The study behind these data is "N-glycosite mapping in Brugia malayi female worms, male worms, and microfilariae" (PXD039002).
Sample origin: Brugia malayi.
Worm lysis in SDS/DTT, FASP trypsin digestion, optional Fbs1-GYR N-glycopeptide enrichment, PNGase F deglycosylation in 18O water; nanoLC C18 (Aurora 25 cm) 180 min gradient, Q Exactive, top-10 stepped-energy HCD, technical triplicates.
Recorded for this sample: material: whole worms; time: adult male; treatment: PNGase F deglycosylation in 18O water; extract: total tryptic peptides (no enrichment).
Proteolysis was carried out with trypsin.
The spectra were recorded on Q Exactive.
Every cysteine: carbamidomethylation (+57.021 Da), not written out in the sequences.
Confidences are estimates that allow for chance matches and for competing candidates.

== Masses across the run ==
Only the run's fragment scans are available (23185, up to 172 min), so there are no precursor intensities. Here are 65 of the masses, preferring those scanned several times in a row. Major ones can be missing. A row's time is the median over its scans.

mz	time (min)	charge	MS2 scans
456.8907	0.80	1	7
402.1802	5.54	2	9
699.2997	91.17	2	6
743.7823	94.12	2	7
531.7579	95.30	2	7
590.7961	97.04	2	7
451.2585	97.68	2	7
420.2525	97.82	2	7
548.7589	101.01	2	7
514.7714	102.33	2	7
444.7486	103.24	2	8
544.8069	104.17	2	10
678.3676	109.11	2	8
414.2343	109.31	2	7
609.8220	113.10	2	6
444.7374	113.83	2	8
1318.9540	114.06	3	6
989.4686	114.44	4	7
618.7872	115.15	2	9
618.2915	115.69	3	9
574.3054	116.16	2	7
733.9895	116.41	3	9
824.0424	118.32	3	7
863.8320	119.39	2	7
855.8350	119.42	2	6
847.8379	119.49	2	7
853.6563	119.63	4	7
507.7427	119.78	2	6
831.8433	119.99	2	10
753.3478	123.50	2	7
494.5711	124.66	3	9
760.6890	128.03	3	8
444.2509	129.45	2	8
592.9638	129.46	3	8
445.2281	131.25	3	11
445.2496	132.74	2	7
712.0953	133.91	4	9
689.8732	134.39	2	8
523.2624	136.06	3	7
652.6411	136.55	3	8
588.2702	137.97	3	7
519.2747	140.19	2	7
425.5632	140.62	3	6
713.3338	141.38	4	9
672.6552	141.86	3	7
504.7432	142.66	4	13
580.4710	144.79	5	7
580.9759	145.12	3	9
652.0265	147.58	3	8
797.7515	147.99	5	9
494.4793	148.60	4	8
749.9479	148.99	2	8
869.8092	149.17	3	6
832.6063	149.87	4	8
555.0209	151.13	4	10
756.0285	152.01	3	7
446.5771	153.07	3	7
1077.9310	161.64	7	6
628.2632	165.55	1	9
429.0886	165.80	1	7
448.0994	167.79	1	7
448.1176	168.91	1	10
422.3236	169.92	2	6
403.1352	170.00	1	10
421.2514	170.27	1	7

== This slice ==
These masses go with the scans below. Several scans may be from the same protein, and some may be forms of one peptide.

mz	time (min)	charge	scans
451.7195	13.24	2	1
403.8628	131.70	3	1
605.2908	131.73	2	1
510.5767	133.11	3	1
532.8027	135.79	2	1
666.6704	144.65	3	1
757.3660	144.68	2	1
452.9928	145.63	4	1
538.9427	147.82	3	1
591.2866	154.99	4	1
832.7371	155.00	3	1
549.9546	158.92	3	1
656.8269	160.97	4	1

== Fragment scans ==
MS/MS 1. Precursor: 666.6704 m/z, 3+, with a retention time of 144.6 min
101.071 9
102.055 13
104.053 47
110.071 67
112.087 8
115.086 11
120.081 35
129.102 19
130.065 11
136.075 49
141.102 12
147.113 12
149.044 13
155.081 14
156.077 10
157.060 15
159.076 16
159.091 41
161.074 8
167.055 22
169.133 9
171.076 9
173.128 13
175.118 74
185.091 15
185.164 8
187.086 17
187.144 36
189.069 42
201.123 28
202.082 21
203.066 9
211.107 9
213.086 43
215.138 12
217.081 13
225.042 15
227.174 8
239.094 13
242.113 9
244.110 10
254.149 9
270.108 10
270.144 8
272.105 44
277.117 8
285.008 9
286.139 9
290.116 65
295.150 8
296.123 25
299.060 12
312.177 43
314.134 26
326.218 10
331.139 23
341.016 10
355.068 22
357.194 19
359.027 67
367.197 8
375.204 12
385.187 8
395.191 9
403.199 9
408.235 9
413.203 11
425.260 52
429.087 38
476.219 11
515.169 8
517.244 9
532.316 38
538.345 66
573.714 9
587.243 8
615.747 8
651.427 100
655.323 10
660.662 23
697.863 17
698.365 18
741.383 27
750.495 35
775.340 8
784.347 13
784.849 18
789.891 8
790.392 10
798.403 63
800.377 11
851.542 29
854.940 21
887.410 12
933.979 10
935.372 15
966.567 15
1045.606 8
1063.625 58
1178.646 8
Interpreted peaks:
175.118	y1 +R
312.177	y2 +H
425.260	y3 +L
538.345	y4 +I
651.427	y5 +I
326.218	y5^2
750.495	y6 +V
851.542	y7 +T
966.567	y8 +D
1063.625	y9 +P
532.316	y9^2
1178.646	y10 +D
697.863	y12^2 +DT
741.383	y13^2 +S
798.403	y14^2 +N
854.940	y15^2 +I
933.979	y17^2 +GT
189.069	b2 +MG
290.116	b3 +T
403.199	b4 +I
517.244	b5 +N
935.372	b9
295.150	y2-17
408.235	y3-17
1045.606	y9-18
789.891	y14-17^2
272.105	b3-18
385.187	b4-18
587.243	b6-17
161.074	a2
375.204	a4
660.662	precursor-18^3
159.076	GT internal
173.128	TV-28 internal
185.091	DP-28 internal
187.144	TI-28 internal
201.123	TV internal
202.082	NS internal
203.066	SD internal
213.086	DP internal
215.138	TI internal
217.081	DT internal
227.174	II internal
296.123	TDP-18 internal
314.134	TDP internal
413.203	PDTV internal
104.053	imm(M)
110.071	imm(H)
112.087	imm(R-17)
698.365	y12^2 M+1
790.392	y14-17^2 M+1
Call: MGTINSDTDPDTVIILHR
Assignment confidence: near certain
Also possible: none in contention

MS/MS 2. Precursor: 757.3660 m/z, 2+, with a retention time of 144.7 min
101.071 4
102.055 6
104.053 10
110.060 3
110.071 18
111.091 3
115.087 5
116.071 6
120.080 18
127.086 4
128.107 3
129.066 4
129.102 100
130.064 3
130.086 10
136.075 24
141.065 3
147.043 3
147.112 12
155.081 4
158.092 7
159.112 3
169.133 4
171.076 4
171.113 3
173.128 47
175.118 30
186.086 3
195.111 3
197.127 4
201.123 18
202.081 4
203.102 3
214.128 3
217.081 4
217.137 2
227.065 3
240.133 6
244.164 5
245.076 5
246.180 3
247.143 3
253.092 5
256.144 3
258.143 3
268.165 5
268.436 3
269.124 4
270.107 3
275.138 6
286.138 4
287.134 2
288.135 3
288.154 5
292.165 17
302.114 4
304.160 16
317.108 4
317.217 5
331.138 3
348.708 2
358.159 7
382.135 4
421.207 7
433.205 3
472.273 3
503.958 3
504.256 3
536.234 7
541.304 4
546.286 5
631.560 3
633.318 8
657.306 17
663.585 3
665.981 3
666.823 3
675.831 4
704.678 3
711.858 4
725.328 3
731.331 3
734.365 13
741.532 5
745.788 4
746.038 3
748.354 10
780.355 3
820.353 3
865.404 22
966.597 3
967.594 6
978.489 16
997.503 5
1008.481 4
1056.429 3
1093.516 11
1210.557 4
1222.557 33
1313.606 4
Interpreted peaks:
175.118	y1 +R
304.160	y2 +E
433.205	y3 +E
546.286	y4 +L
633.318	y5 +S
734.365	y6 +T
865.404	y7 +M
978.489	y8 +L
1093.516	y9 +D
1222.557	y10 +E
675.831	y11^2 +K
292.165	b2 +YK
421.207	b3 +E
536.234	b4 +D
780.355	b6 +LM
1210.557	b10
158.092	y1-17
287.134	y2-17
666.823	y11-18^2
275.138	b2-17
748.354	precursor-18^2
358.159	EDL internal
102.055	imm(E)
104.053	imm(M)
136.075	imm(Y)
Call: YKEDLMTSLEER
Assignment confidence: near certain
Also possible: none in contention

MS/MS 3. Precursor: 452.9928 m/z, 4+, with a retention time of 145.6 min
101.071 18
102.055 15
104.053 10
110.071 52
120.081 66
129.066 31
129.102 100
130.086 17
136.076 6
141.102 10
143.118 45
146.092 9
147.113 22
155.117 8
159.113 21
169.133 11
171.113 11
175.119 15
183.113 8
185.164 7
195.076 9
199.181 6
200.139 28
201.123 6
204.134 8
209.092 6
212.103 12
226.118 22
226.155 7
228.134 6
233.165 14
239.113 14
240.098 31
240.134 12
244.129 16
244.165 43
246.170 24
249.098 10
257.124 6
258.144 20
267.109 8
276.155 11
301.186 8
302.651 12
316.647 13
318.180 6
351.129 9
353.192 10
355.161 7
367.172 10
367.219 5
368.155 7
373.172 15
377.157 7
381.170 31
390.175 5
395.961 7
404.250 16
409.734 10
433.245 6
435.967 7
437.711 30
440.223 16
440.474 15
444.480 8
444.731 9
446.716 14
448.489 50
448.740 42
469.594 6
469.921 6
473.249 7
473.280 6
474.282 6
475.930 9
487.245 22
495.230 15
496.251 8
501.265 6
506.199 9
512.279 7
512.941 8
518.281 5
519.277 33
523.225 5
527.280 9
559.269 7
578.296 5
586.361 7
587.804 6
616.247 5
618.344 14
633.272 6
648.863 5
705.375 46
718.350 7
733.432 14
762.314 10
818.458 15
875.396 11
Interpreted peaks:
147.113	y1 +K
276.155	y2 +E
404.250	y3 +K
519.277	y4 +D
618.344	y5 +V
705.375	y6 +S
353.192	y6^2
818.458	y7 +I
409.734	y7^2
648.863	y11^2
518.281	y13^3 +QQ
257.124	b2 +QQ
390.175	b6^2
446.716	b7^2 +L
496.251	b8^2 +V
129.102	y1-18
130.086	y1-17
258.144	y2-18
501.265	y4-18
239.113	b2-18
240.098	b2-17
367.172	b3-18
368.155	b3-17
495.230	b4-18
633.272	b5-17
316.647	b5-18^2
762.314	b6-17
381.170	b6-18^2
875.396	b7-17
437.711	b7-18^2
487.245	b8-18^2
101.071	a1
448.489	precursor-18^4
448.740	precursor-17^4
183.113	IS-18 internal
201.123	IS internal
244.129	DK internal
249.098	HE-18 internal
267.109	HE internal
355.161	DKE-18 internal
373.172	DKE internal
523.225	QQHE internal
102.055	imm(E)
110.071	imm(H)
Call: QQQQHELVISVDKEK
Assignment confidence: near certain
Also possible: none in contention

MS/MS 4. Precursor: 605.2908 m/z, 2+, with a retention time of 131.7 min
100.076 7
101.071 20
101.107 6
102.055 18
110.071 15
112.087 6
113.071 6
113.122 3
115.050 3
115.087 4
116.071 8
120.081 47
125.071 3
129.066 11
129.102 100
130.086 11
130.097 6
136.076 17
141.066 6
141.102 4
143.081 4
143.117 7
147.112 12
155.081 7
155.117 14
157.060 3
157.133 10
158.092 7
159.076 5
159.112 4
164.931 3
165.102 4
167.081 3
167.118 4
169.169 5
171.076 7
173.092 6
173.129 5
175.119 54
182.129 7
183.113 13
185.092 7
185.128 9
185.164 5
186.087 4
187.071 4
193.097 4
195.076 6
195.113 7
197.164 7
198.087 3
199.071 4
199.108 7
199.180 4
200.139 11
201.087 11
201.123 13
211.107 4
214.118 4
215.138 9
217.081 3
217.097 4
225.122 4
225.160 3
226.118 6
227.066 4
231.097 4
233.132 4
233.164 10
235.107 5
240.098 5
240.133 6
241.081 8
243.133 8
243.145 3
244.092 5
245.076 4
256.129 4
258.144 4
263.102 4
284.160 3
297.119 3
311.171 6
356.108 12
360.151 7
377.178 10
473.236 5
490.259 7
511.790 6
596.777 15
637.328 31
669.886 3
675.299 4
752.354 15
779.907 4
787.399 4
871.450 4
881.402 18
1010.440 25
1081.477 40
Interpreted peaks:
175.119	y1 +R
377.178	y3 +SD
490.259	y4 +I
637.328	y5 +F
752.354	y6 +D
881.402	y7 +E
1010.440	y8 +E
1081.477	y9 +A
200.139	b2 +KA
158.092	y1-17
360.151	y3-17
473.236	y4-17
182.129	b2-18
183.113	b2-17
311.171	b3-18
101.107	a1
596.777	precursor-17^2
102.055	imm(E)
112.087	imm(R-17)
120.081	imm(F)
Call: KAEEDFISDR
Assignment confidence: near certain
Also possible: none in contention

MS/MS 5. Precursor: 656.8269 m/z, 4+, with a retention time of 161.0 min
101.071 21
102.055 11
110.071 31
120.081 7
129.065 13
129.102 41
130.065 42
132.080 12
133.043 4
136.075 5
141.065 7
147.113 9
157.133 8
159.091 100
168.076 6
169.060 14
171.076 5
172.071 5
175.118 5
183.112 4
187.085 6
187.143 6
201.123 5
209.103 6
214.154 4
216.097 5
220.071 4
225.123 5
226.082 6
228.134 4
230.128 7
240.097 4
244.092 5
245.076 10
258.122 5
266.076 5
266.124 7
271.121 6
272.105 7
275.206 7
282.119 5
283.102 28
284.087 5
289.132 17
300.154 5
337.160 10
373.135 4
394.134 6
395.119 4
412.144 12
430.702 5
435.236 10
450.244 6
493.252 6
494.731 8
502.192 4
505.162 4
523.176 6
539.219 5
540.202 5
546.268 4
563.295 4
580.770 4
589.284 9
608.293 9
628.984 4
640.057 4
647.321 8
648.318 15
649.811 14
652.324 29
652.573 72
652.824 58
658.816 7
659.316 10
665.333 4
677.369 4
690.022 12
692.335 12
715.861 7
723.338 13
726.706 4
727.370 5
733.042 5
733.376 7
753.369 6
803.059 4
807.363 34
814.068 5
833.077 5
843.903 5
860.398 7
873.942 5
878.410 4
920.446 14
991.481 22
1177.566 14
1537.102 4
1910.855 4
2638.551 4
Interpreted peaks:
147.113	y1 +K
275.206	y2 +K
435.236	y3 +C
563.295	y4 +Q
692.335	y5 +E
807.363	y6 +D
920.446	y7 +I
991.481	y8 +A
1177.566	y9 +W
589.284	y9^2
753.369	y12^2 +NTL
873.942	y14^2 +QL
652.324	y16^3 +AH
690.022	y17^3 +L
878.410	b8
129.102	y1-18
546.268	y4-17
580.770	y9-17^2
168.076	b2-18
169.060	b2-17
282.119	b3-18
283.102	b3-17
412.144	b4-17
539.219	b5-18
540.202	b5-17
723.338	b7-18
860.398	b8-18
430.702	b8-18^2
494.731	b9-18^2
608.293	b11-18^2
658.816	b12-18^2
659.316	b12-17^2
101.071	a1
652.573	precursor-17^4
172.071	GN internal
209.103	AH internal
216.097	NT internal
226.082	NE-18 internal
228.134	LN internal
230.128	WA-28 internal
244.092	NE internal
245.076	DE internal
258.122	WA internal
266.124	HQ internal
289.132	CK internal
300.154	AID internal
337.160	AHQ internal
373.135	DEQ internal
450.244	QLAH internal
493.252	HQLN internal
102.055	imm(E)
110.071	imm(H)
133.043	imm(C(cam))
159.091	imm(W)
652.824	precursor-17^4 M+1
Call: QGNEQLAHQLNTLWAIDEQCKK
Assignment confidence: near certain
Also possible: none in contention

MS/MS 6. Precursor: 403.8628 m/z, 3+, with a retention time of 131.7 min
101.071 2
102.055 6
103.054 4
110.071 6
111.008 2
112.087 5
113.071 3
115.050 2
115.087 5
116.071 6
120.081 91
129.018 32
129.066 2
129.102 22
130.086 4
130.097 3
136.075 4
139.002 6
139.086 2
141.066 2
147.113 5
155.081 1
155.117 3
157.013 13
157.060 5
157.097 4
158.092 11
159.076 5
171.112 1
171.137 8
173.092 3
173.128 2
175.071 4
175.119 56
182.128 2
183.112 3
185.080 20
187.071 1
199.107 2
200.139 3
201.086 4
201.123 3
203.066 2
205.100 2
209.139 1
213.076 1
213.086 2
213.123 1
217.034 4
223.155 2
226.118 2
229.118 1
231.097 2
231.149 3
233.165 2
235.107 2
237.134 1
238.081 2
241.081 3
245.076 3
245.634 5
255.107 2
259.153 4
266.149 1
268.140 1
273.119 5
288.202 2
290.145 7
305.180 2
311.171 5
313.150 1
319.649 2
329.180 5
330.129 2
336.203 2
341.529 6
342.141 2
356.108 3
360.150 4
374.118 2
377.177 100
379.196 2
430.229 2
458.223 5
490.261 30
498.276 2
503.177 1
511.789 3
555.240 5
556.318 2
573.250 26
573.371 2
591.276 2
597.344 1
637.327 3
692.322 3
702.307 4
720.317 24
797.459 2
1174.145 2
The same neutral mass as scan 4, at another charge and at about the same time. The peaks in common include scan 4's b2, y1, y3, y4 and y5.
Interpreted peaks:
175.119	y1 +R
290.145	y2 +D
377.177	y3 +S
490.261	y4 +I
245.634	y4^2
637.327	y5 +F
200.139	b2 +KA
329.180	b3 +E
458.223	b4 +E
573.250	b5 +D
720.317	b6 +F
158.092	y1-17
273.119	y2-17
360.150	y3-17
182.128	b2-18
183.112	b2-17
311.171	b3-18
555.240	b5-18
702.307	b6-18
430.229	a4
692.322	a6
173.092	AE-28 internal
173.128	IS-28 internal
175.071	SD-28 internal
201.086	AE internal
201.123	IS internal
203.066	SD internal
245.076	ED internal
330.129	AEE internal
356.108	EED-18 internal
374.118	EED internal
102.055	imm(E)
112.087	imm(R-17)
120.081	imm(F)
Call: KAEEDFISDR
Assignment confidence: near certain
Also possible: none in contention

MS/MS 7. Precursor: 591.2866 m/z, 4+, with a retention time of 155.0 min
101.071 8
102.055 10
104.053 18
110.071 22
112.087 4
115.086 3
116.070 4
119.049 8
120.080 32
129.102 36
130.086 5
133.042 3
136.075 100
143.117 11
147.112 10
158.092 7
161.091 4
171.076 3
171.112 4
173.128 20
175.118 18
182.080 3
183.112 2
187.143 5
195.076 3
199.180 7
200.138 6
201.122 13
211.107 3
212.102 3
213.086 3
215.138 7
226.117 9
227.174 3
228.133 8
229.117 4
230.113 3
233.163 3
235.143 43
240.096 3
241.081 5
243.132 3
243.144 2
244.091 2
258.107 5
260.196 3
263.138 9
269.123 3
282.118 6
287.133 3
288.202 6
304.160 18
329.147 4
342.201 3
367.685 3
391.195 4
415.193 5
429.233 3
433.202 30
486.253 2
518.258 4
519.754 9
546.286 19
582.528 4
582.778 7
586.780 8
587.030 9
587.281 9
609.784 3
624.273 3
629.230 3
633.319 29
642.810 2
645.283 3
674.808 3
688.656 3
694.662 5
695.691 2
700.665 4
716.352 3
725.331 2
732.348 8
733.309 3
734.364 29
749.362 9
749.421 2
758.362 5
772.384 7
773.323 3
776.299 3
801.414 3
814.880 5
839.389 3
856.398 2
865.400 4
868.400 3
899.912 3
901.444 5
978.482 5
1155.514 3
Against scan 2, this peptide measures about 848.40 Da heavier. Recurring here: scan 2's y1, y2, y3, y4, y5, y6, y7 and y8.
Interpreted peaks:
175.118	y1 +R
304.160	y2 +E
433.202	y3 +E
546.286	y4 +L
633.319	y5 +S
734.364	y6 +T
367.685	y6^2
865.400	y7 +M
978.482	y8 +L
700.665	y17^3
263.138	b2 +YV
391.195	b3 +Q
749.362	b12^2
814.880	b13^2 +M
158.092	y1-17
287.133	y2-17
415.193	y3-18
716.352	y6-18
856.398	b14-18^2
899.912	b15-18^2
235.143	a2
586.780	precursor-18^4
587.030	precursor-17^4
173.128	SL-28 internal
183.112	SL-18 internal
200.138	VQ-28 internal
201.122	SL internal
215.138	LE-28 internal
228.133	VQ internal
229.117	DL internal
230.113	QE-28 internal
240.096	QE-18 internal
243.132	LE internal
243.144	NK internal
258.107	QE internal
486.253	KEDL internal
101.071	imm(Q)
102.055	imm(E)
104.053	imm(M)
112.087	imm(R-17)
136.075	imm(Y)
587.281	precursor-17^4 M+1
Call: YVQESNKYKEDLMTSLEER
Assignment confidence: near certain
Also possible: none in contention

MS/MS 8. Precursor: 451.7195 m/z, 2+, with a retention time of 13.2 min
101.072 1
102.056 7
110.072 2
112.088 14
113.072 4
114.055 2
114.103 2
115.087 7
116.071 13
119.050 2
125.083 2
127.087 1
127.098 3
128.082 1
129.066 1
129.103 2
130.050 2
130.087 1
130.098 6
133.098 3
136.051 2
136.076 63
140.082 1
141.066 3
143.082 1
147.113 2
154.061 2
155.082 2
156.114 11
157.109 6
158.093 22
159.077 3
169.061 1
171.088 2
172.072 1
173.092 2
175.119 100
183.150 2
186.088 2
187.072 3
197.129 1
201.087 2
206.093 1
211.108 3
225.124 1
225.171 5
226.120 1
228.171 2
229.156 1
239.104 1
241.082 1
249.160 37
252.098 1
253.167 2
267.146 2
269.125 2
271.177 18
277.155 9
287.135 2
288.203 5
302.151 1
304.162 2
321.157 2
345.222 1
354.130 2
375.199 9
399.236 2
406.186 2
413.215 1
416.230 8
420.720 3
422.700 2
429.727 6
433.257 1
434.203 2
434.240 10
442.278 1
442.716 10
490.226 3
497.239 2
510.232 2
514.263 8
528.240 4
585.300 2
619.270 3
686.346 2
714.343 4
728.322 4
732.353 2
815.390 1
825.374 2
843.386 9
Interpreted peaks: -
Call: no confident match

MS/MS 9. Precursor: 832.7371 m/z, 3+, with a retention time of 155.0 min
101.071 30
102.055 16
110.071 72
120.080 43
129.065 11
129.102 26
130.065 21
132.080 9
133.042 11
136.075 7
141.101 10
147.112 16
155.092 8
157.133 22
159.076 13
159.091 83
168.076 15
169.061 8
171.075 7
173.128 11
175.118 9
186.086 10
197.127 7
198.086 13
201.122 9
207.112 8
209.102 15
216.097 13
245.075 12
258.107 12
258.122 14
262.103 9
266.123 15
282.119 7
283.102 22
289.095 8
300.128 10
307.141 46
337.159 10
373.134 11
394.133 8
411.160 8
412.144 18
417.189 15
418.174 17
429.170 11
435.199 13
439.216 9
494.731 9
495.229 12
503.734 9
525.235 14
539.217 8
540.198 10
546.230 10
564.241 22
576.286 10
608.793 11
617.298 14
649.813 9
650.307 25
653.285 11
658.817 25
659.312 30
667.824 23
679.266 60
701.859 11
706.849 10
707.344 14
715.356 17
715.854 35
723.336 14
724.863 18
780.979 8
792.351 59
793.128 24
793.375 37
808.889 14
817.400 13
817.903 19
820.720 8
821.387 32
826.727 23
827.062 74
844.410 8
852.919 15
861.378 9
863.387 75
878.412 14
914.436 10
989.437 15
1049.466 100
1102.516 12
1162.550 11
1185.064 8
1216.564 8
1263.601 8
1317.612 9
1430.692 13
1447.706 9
Relative to scan 5, this peptide measures about 128.09 Da lighter. The peaks in common include that scan's b8 and y1. Moved by the same mass: scan 5's y3 to 307.141 (y2 here), y4 to 435.199 (y3 here), y5 to 564.241 (y4 here), y6 to 679.266 (y5 here), y7 to 792.351 (y6 here).
Interpreted peaks:
147.112	y1 +K
307.141	y2 +C
435.199	y3 +Q
564.241	y4 +E
679.266	y5 +D
792.351	y6 +I
863.387	y7 +A
1049.466	y8 +W
525.235	y8^2
1162.550	y9 +L
1263.601	y10 +T
186.086	b2 +QG
300.128	b3 +N
429.170	b4 +E
878.412	b8
503.734	b9^2 +Q
617.298	b11^2 +LN
667.824	b12^2 +T
1447.706	b13 +L
817.400	b14^2 +W
852.919	b15^2 +A
129.102	y1-18
417.189	y3-18
418.174	y3-17
546.230	y4-18
168.076	b2-18
169.061	b2-17
282.119	b3-18
283.102	b3-17
411.160	b4-18
412.144	b4-17
539.217	b5-18
540.198	b5-17
653.285	b6-17
723.336	b7-18
861.378	b8-17
989.437	b9-17
494.731	b9-18^2
1102.516	b10-17
1216.564	b11-17
1317.612	b12-17
658.817	b12-18^2
659.312	b12-17^2
1430.692	b13-17
715.356	b13-18^2
715.854	b13-17^2
808.889	b14-17^2
844.410	b15-17^2
101.071	a1
826.727	precursor-18^3
827.062	precursor-17^3
198.086	NT-18 internal
209.102	AH internal
216.097	NT internal
245.075	DE internal
258.107	EQ internal
258.122	WA internal
266.123	HQ internal
289.095	QC internal
337.159	AHQ internal
373.134	DEQ internal
102.055	imm(E)
110.071	imm(H)
133.042	imm(C(cam))
159.091	imm(W)
817.903	b14^2 M+1
Call: QGNEQLAHQLNTLWAIDEQCK
Assignment confidence: near certain
Also possible: none in contention

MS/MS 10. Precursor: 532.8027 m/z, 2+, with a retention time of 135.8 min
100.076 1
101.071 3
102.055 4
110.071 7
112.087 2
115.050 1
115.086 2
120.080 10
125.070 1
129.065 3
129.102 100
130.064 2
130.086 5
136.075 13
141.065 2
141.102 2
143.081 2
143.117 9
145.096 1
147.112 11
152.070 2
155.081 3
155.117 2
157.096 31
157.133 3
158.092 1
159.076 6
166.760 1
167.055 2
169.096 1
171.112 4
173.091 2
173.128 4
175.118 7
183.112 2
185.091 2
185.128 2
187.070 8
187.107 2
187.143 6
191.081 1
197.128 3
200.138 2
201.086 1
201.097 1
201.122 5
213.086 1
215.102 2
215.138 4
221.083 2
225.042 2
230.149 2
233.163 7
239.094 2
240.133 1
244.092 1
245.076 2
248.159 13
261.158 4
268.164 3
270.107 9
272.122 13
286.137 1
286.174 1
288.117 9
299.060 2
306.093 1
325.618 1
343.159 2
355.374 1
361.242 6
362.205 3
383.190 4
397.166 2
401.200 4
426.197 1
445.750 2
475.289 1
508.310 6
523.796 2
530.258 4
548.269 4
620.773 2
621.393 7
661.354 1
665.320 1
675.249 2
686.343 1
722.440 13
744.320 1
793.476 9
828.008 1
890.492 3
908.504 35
Interpreted peaks:
147.112	y1 +K
248.159	y2 +T
361.242	y3 +I
508.310	y4 +F
621.393	y5 +L
722.440	y6 +T
793.476	y7 +A
908.504	y8 +D
157.096	b2 +GV
272.122	b3 +D
343.159	b4 +A
130.086	y1-17
230.149	y2-18
890.492	y8-18
445.750	y8-18^2
426.197	b5-18
686.343	b7-18
129.102	a2
523.796	precursor-18^2
145.096	AT-28 internal
155.081	AT-18 internal
159.076	DA-28 internal
173.091	AT internal
187.070	DA internal
187.107	VD-28 internal
187.143	TL-28 internal
197.128	TL-18 internal
215.102	VD internal
215.138	TL internal
233.163	LF-28 internal
261.158	LF internal
268.164	ATL-18 internal
270.107	DAT-18 internal
286.137	VDA internal
286.174	ATL internal
288.117	DAT internal
362.205	TLF internal
401.200	DATL internal
475.289	TLFI internal
120.080	imm(F)
Call: GVDATLFITK
Assignment confidence: near certain
Also possible: none in contention

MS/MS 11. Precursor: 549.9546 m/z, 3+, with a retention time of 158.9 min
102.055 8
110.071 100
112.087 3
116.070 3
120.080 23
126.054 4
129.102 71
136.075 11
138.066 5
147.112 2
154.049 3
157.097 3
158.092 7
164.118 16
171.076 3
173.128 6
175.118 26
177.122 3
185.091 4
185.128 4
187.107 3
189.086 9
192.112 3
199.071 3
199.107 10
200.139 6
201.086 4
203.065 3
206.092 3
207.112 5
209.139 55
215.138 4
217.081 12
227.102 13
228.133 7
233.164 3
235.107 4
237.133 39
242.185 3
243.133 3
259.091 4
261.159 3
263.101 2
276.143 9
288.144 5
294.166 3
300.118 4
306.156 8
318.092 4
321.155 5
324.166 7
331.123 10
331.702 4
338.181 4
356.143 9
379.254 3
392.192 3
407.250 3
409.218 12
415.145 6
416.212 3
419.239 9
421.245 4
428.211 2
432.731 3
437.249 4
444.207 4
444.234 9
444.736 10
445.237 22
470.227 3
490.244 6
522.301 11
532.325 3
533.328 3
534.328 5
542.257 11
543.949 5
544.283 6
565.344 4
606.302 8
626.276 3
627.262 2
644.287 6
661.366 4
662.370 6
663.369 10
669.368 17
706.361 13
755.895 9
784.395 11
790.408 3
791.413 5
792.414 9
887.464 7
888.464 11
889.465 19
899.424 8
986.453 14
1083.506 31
Interpreted peaks:
175.118	y1 +R
338.181	y2 +Y
409.218	y3 +A
522.301	y4 +L
669.368	y5 +F
784.395	y6 +D
899.424	y7 +D
986.453	y8 +S
1083.506	y9 +P
542.257	y9^2
606.302	y10^2 +K
706.361	y12^2 +SI
755.895	y13^2 +V
237.133	b2 +HV
324.166	b3 +S
437.249	b4 +I
565.344	b5 +K
331.702	b6^2 +P
432.731	b8^2 +SD
490.244	b9^2 +D
158.092	y1-17
321.155	y2-17
392.192	y3-17
306.156	b3-18
419.239	b4-18
209.139	a2
543.949	precursor-18^3
157.097	PS-28 internal
185.091	PS internal
185.128	LA internal
187.107	VS internal
203.065	SD internal
207.112	AY-28 internal
233.164	FL-28 internal
235.107	AY internal
242.185	IK internal
261.159	FL internal
263.101	DF internal
300.118	PSD internal
318.092	SDD internal
415.145	PSDD internal
428.211	KPSD internal
110.071	imm(H)
112.087	imm(R-17)
120.080	imm(F)
136.075	imm(Y)
544.283	precursor-18^3 M+1
Call: HVSIKPSDDFLAYR
Assignment confidence: near certain
Also possible: none in contention
Probable second peptide in the scan: SENLAEIPEEILMR (3+), giving b2 217.081, b3 331.123, b4 444.207, y4 532.325, b6 644.287, y5 661.366, y6 790.408, y7 887.464

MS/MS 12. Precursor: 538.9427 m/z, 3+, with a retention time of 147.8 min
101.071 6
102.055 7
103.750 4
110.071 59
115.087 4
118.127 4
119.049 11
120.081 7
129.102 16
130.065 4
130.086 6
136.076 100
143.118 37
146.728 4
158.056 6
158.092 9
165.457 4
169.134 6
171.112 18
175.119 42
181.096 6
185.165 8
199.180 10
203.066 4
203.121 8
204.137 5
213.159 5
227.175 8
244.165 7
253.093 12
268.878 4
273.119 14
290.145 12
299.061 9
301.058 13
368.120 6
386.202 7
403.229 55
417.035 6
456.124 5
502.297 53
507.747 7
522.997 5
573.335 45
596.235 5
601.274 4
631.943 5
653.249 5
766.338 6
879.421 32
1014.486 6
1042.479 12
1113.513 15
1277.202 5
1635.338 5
Interpreted peaks:
175.119	y1 +R
290.145	y2 +D
403.229	y3 +I
502.297	y4 +V
573.335	y5 +A
227.175	b2 +LL
879.421	b8
1042.479	b9 +Y
1113.513	b10 +A
158.092	y1-17
273.119	y2-17
386.202	y3-17
199.180	a2
1014.486	a9
143.118	AV-28 internal
171.112	AV internal
185.165	VI-28 internal
213.159	VI internal
253.093	HD internal
368.120	HDD internal
110.071	imm(H)
136.076	imm(Y)
Call: LLLHDDDGYAVIDR
Assignment confidence: near certain
Also possible: none in contention

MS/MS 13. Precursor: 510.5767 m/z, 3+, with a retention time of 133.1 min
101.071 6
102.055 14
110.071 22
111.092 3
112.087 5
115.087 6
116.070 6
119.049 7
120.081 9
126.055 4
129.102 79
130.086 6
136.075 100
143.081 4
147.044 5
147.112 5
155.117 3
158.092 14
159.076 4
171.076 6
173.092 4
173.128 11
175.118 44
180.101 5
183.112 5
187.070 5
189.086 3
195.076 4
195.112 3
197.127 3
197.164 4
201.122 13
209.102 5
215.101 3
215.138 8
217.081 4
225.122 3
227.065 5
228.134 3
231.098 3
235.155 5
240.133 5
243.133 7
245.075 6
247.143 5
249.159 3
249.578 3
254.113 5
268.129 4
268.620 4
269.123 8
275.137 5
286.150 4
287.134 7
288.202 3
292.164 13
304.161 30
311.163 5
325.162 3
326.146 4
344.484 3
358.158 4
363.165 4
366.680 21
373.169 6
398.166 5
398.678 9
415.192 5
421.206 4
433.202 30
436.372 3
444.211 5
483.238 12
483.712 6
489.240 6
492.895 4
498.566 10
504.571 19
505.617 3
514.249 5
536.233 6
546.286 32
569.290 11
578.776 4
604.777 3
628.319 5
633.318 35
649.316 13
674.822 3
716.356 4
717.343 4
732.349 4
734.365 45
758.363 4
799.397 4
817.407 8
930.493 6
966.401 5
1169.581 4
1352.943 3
Compared with scan 2, the neutral mass is about 15.99 Da heavier. Shared peaks include that scan's b3, b4, y1, y2, y3, y4, y5 and y6.
Interpreted peaks:
175.118	y1 +R
304.161	y2 +E
433.202	y3 +E
546.286	y4 +L
633.318	y5 +S
734.365	y6 +T
292.164	b2 +YK
421.206	b3 +E
536.233	b4 +D
268.620	b4^2
649.316	b5 +L
325.162	b5^2
398.678	b6^2 +M[Oxidation]
158.092	y1-17
286.150	y2-18
287.134	y2-17
415.192	y3-18
716.356	y6-18
717.343	y6-17
817.407	y7-64
674.822	y11-18^2
275.137	b2-17
732.349	b6-64
483.712	b8-18^2
604.777	b10-18^2
489.240	precursor-64^3
504.571	precursor-18^3
171.076	TS-18 internal
173.128	SL-28 internal
183.112	SL-18 internal
189.086	TS internal
201.122	SL internal
215.138	LE-28 internal
217.081	ED-28 internal
225.122	LE-18 internal
227.065	ED-18 internal
243.133	LE internal
245.075	ED internal
358.158	EDL internal
373.169	KED internal
102.055	imm(E)
112.087	imm(R-17)
136.075	imm(Y)
Call: YKEDLM[Oxidation]TSLEER
Assignment confidence: near certain
Also possible: none in contention

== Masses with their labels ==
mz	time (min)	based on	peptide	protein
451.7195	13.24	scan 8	unknown	-
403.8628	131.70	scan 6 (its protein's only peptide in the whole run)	KAEEDFISDR	Bma-clic-1 (rests on one peptide)
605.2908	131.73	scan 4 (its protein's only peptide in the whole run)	KAEEDFISDR	Bma-clic-1 (rests on one peptide)
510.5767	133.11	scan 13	YKEDLM[Oxidation]TSLEER	Bm3738 (A0A0H5S9V5)
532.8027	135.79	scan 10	GVDATLFITK	Bm8928 (A0A0I9N412)
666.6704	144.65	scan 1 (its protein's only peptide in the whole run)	MGTINSDTDPDTVIILHR	bma-mbf-1 (rests on one peptide)
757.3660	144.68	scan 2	YKEDLMTSLEER	Bm3738 (A0A0H5S9V5)
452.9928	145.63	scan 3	QQQQHELVISVDKEK	Bm1715 (A0A1I9GCK0)
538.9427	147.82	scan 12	LLLHDDDGYAVIDR	Bm1715 (A0A1I9GCK0)
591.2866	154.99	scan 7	YVQESNKYKEDLMTSLEER	Bm3738 (A0A0H5S9V5)
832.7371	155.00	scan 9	QGNEQLAHQLNTLWAIDEQCK	Bm8928 (A0A0I9N412)
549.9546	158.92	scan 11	HVSIKPSDDFLAYR	mannose-6-phosphate isomerase (A0A4E9EY54)
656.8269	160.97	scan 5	QGNEQLAHQLNTLWAIDEQCKK	Bm8928 (A0A0I9N412)

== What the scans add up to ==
- Scans 2, 7 and 13: 2 peptides of Bm3738 (Bm1_42885, A0A0H5S9V5). These scans cover residues 69-87 of its 233 residues.
- Scans 3 and 12: 2 peptides of Bm1715 (Bm1715, A0A1I9GCK0). These scans cover residues 201-229 of its 4645 residues.
- Scans 5, 9 and 10: 3 peptides of Bm8928 (Bm8928, A0A0I9N412). These scans cover residues 95-126 of its 232 residues.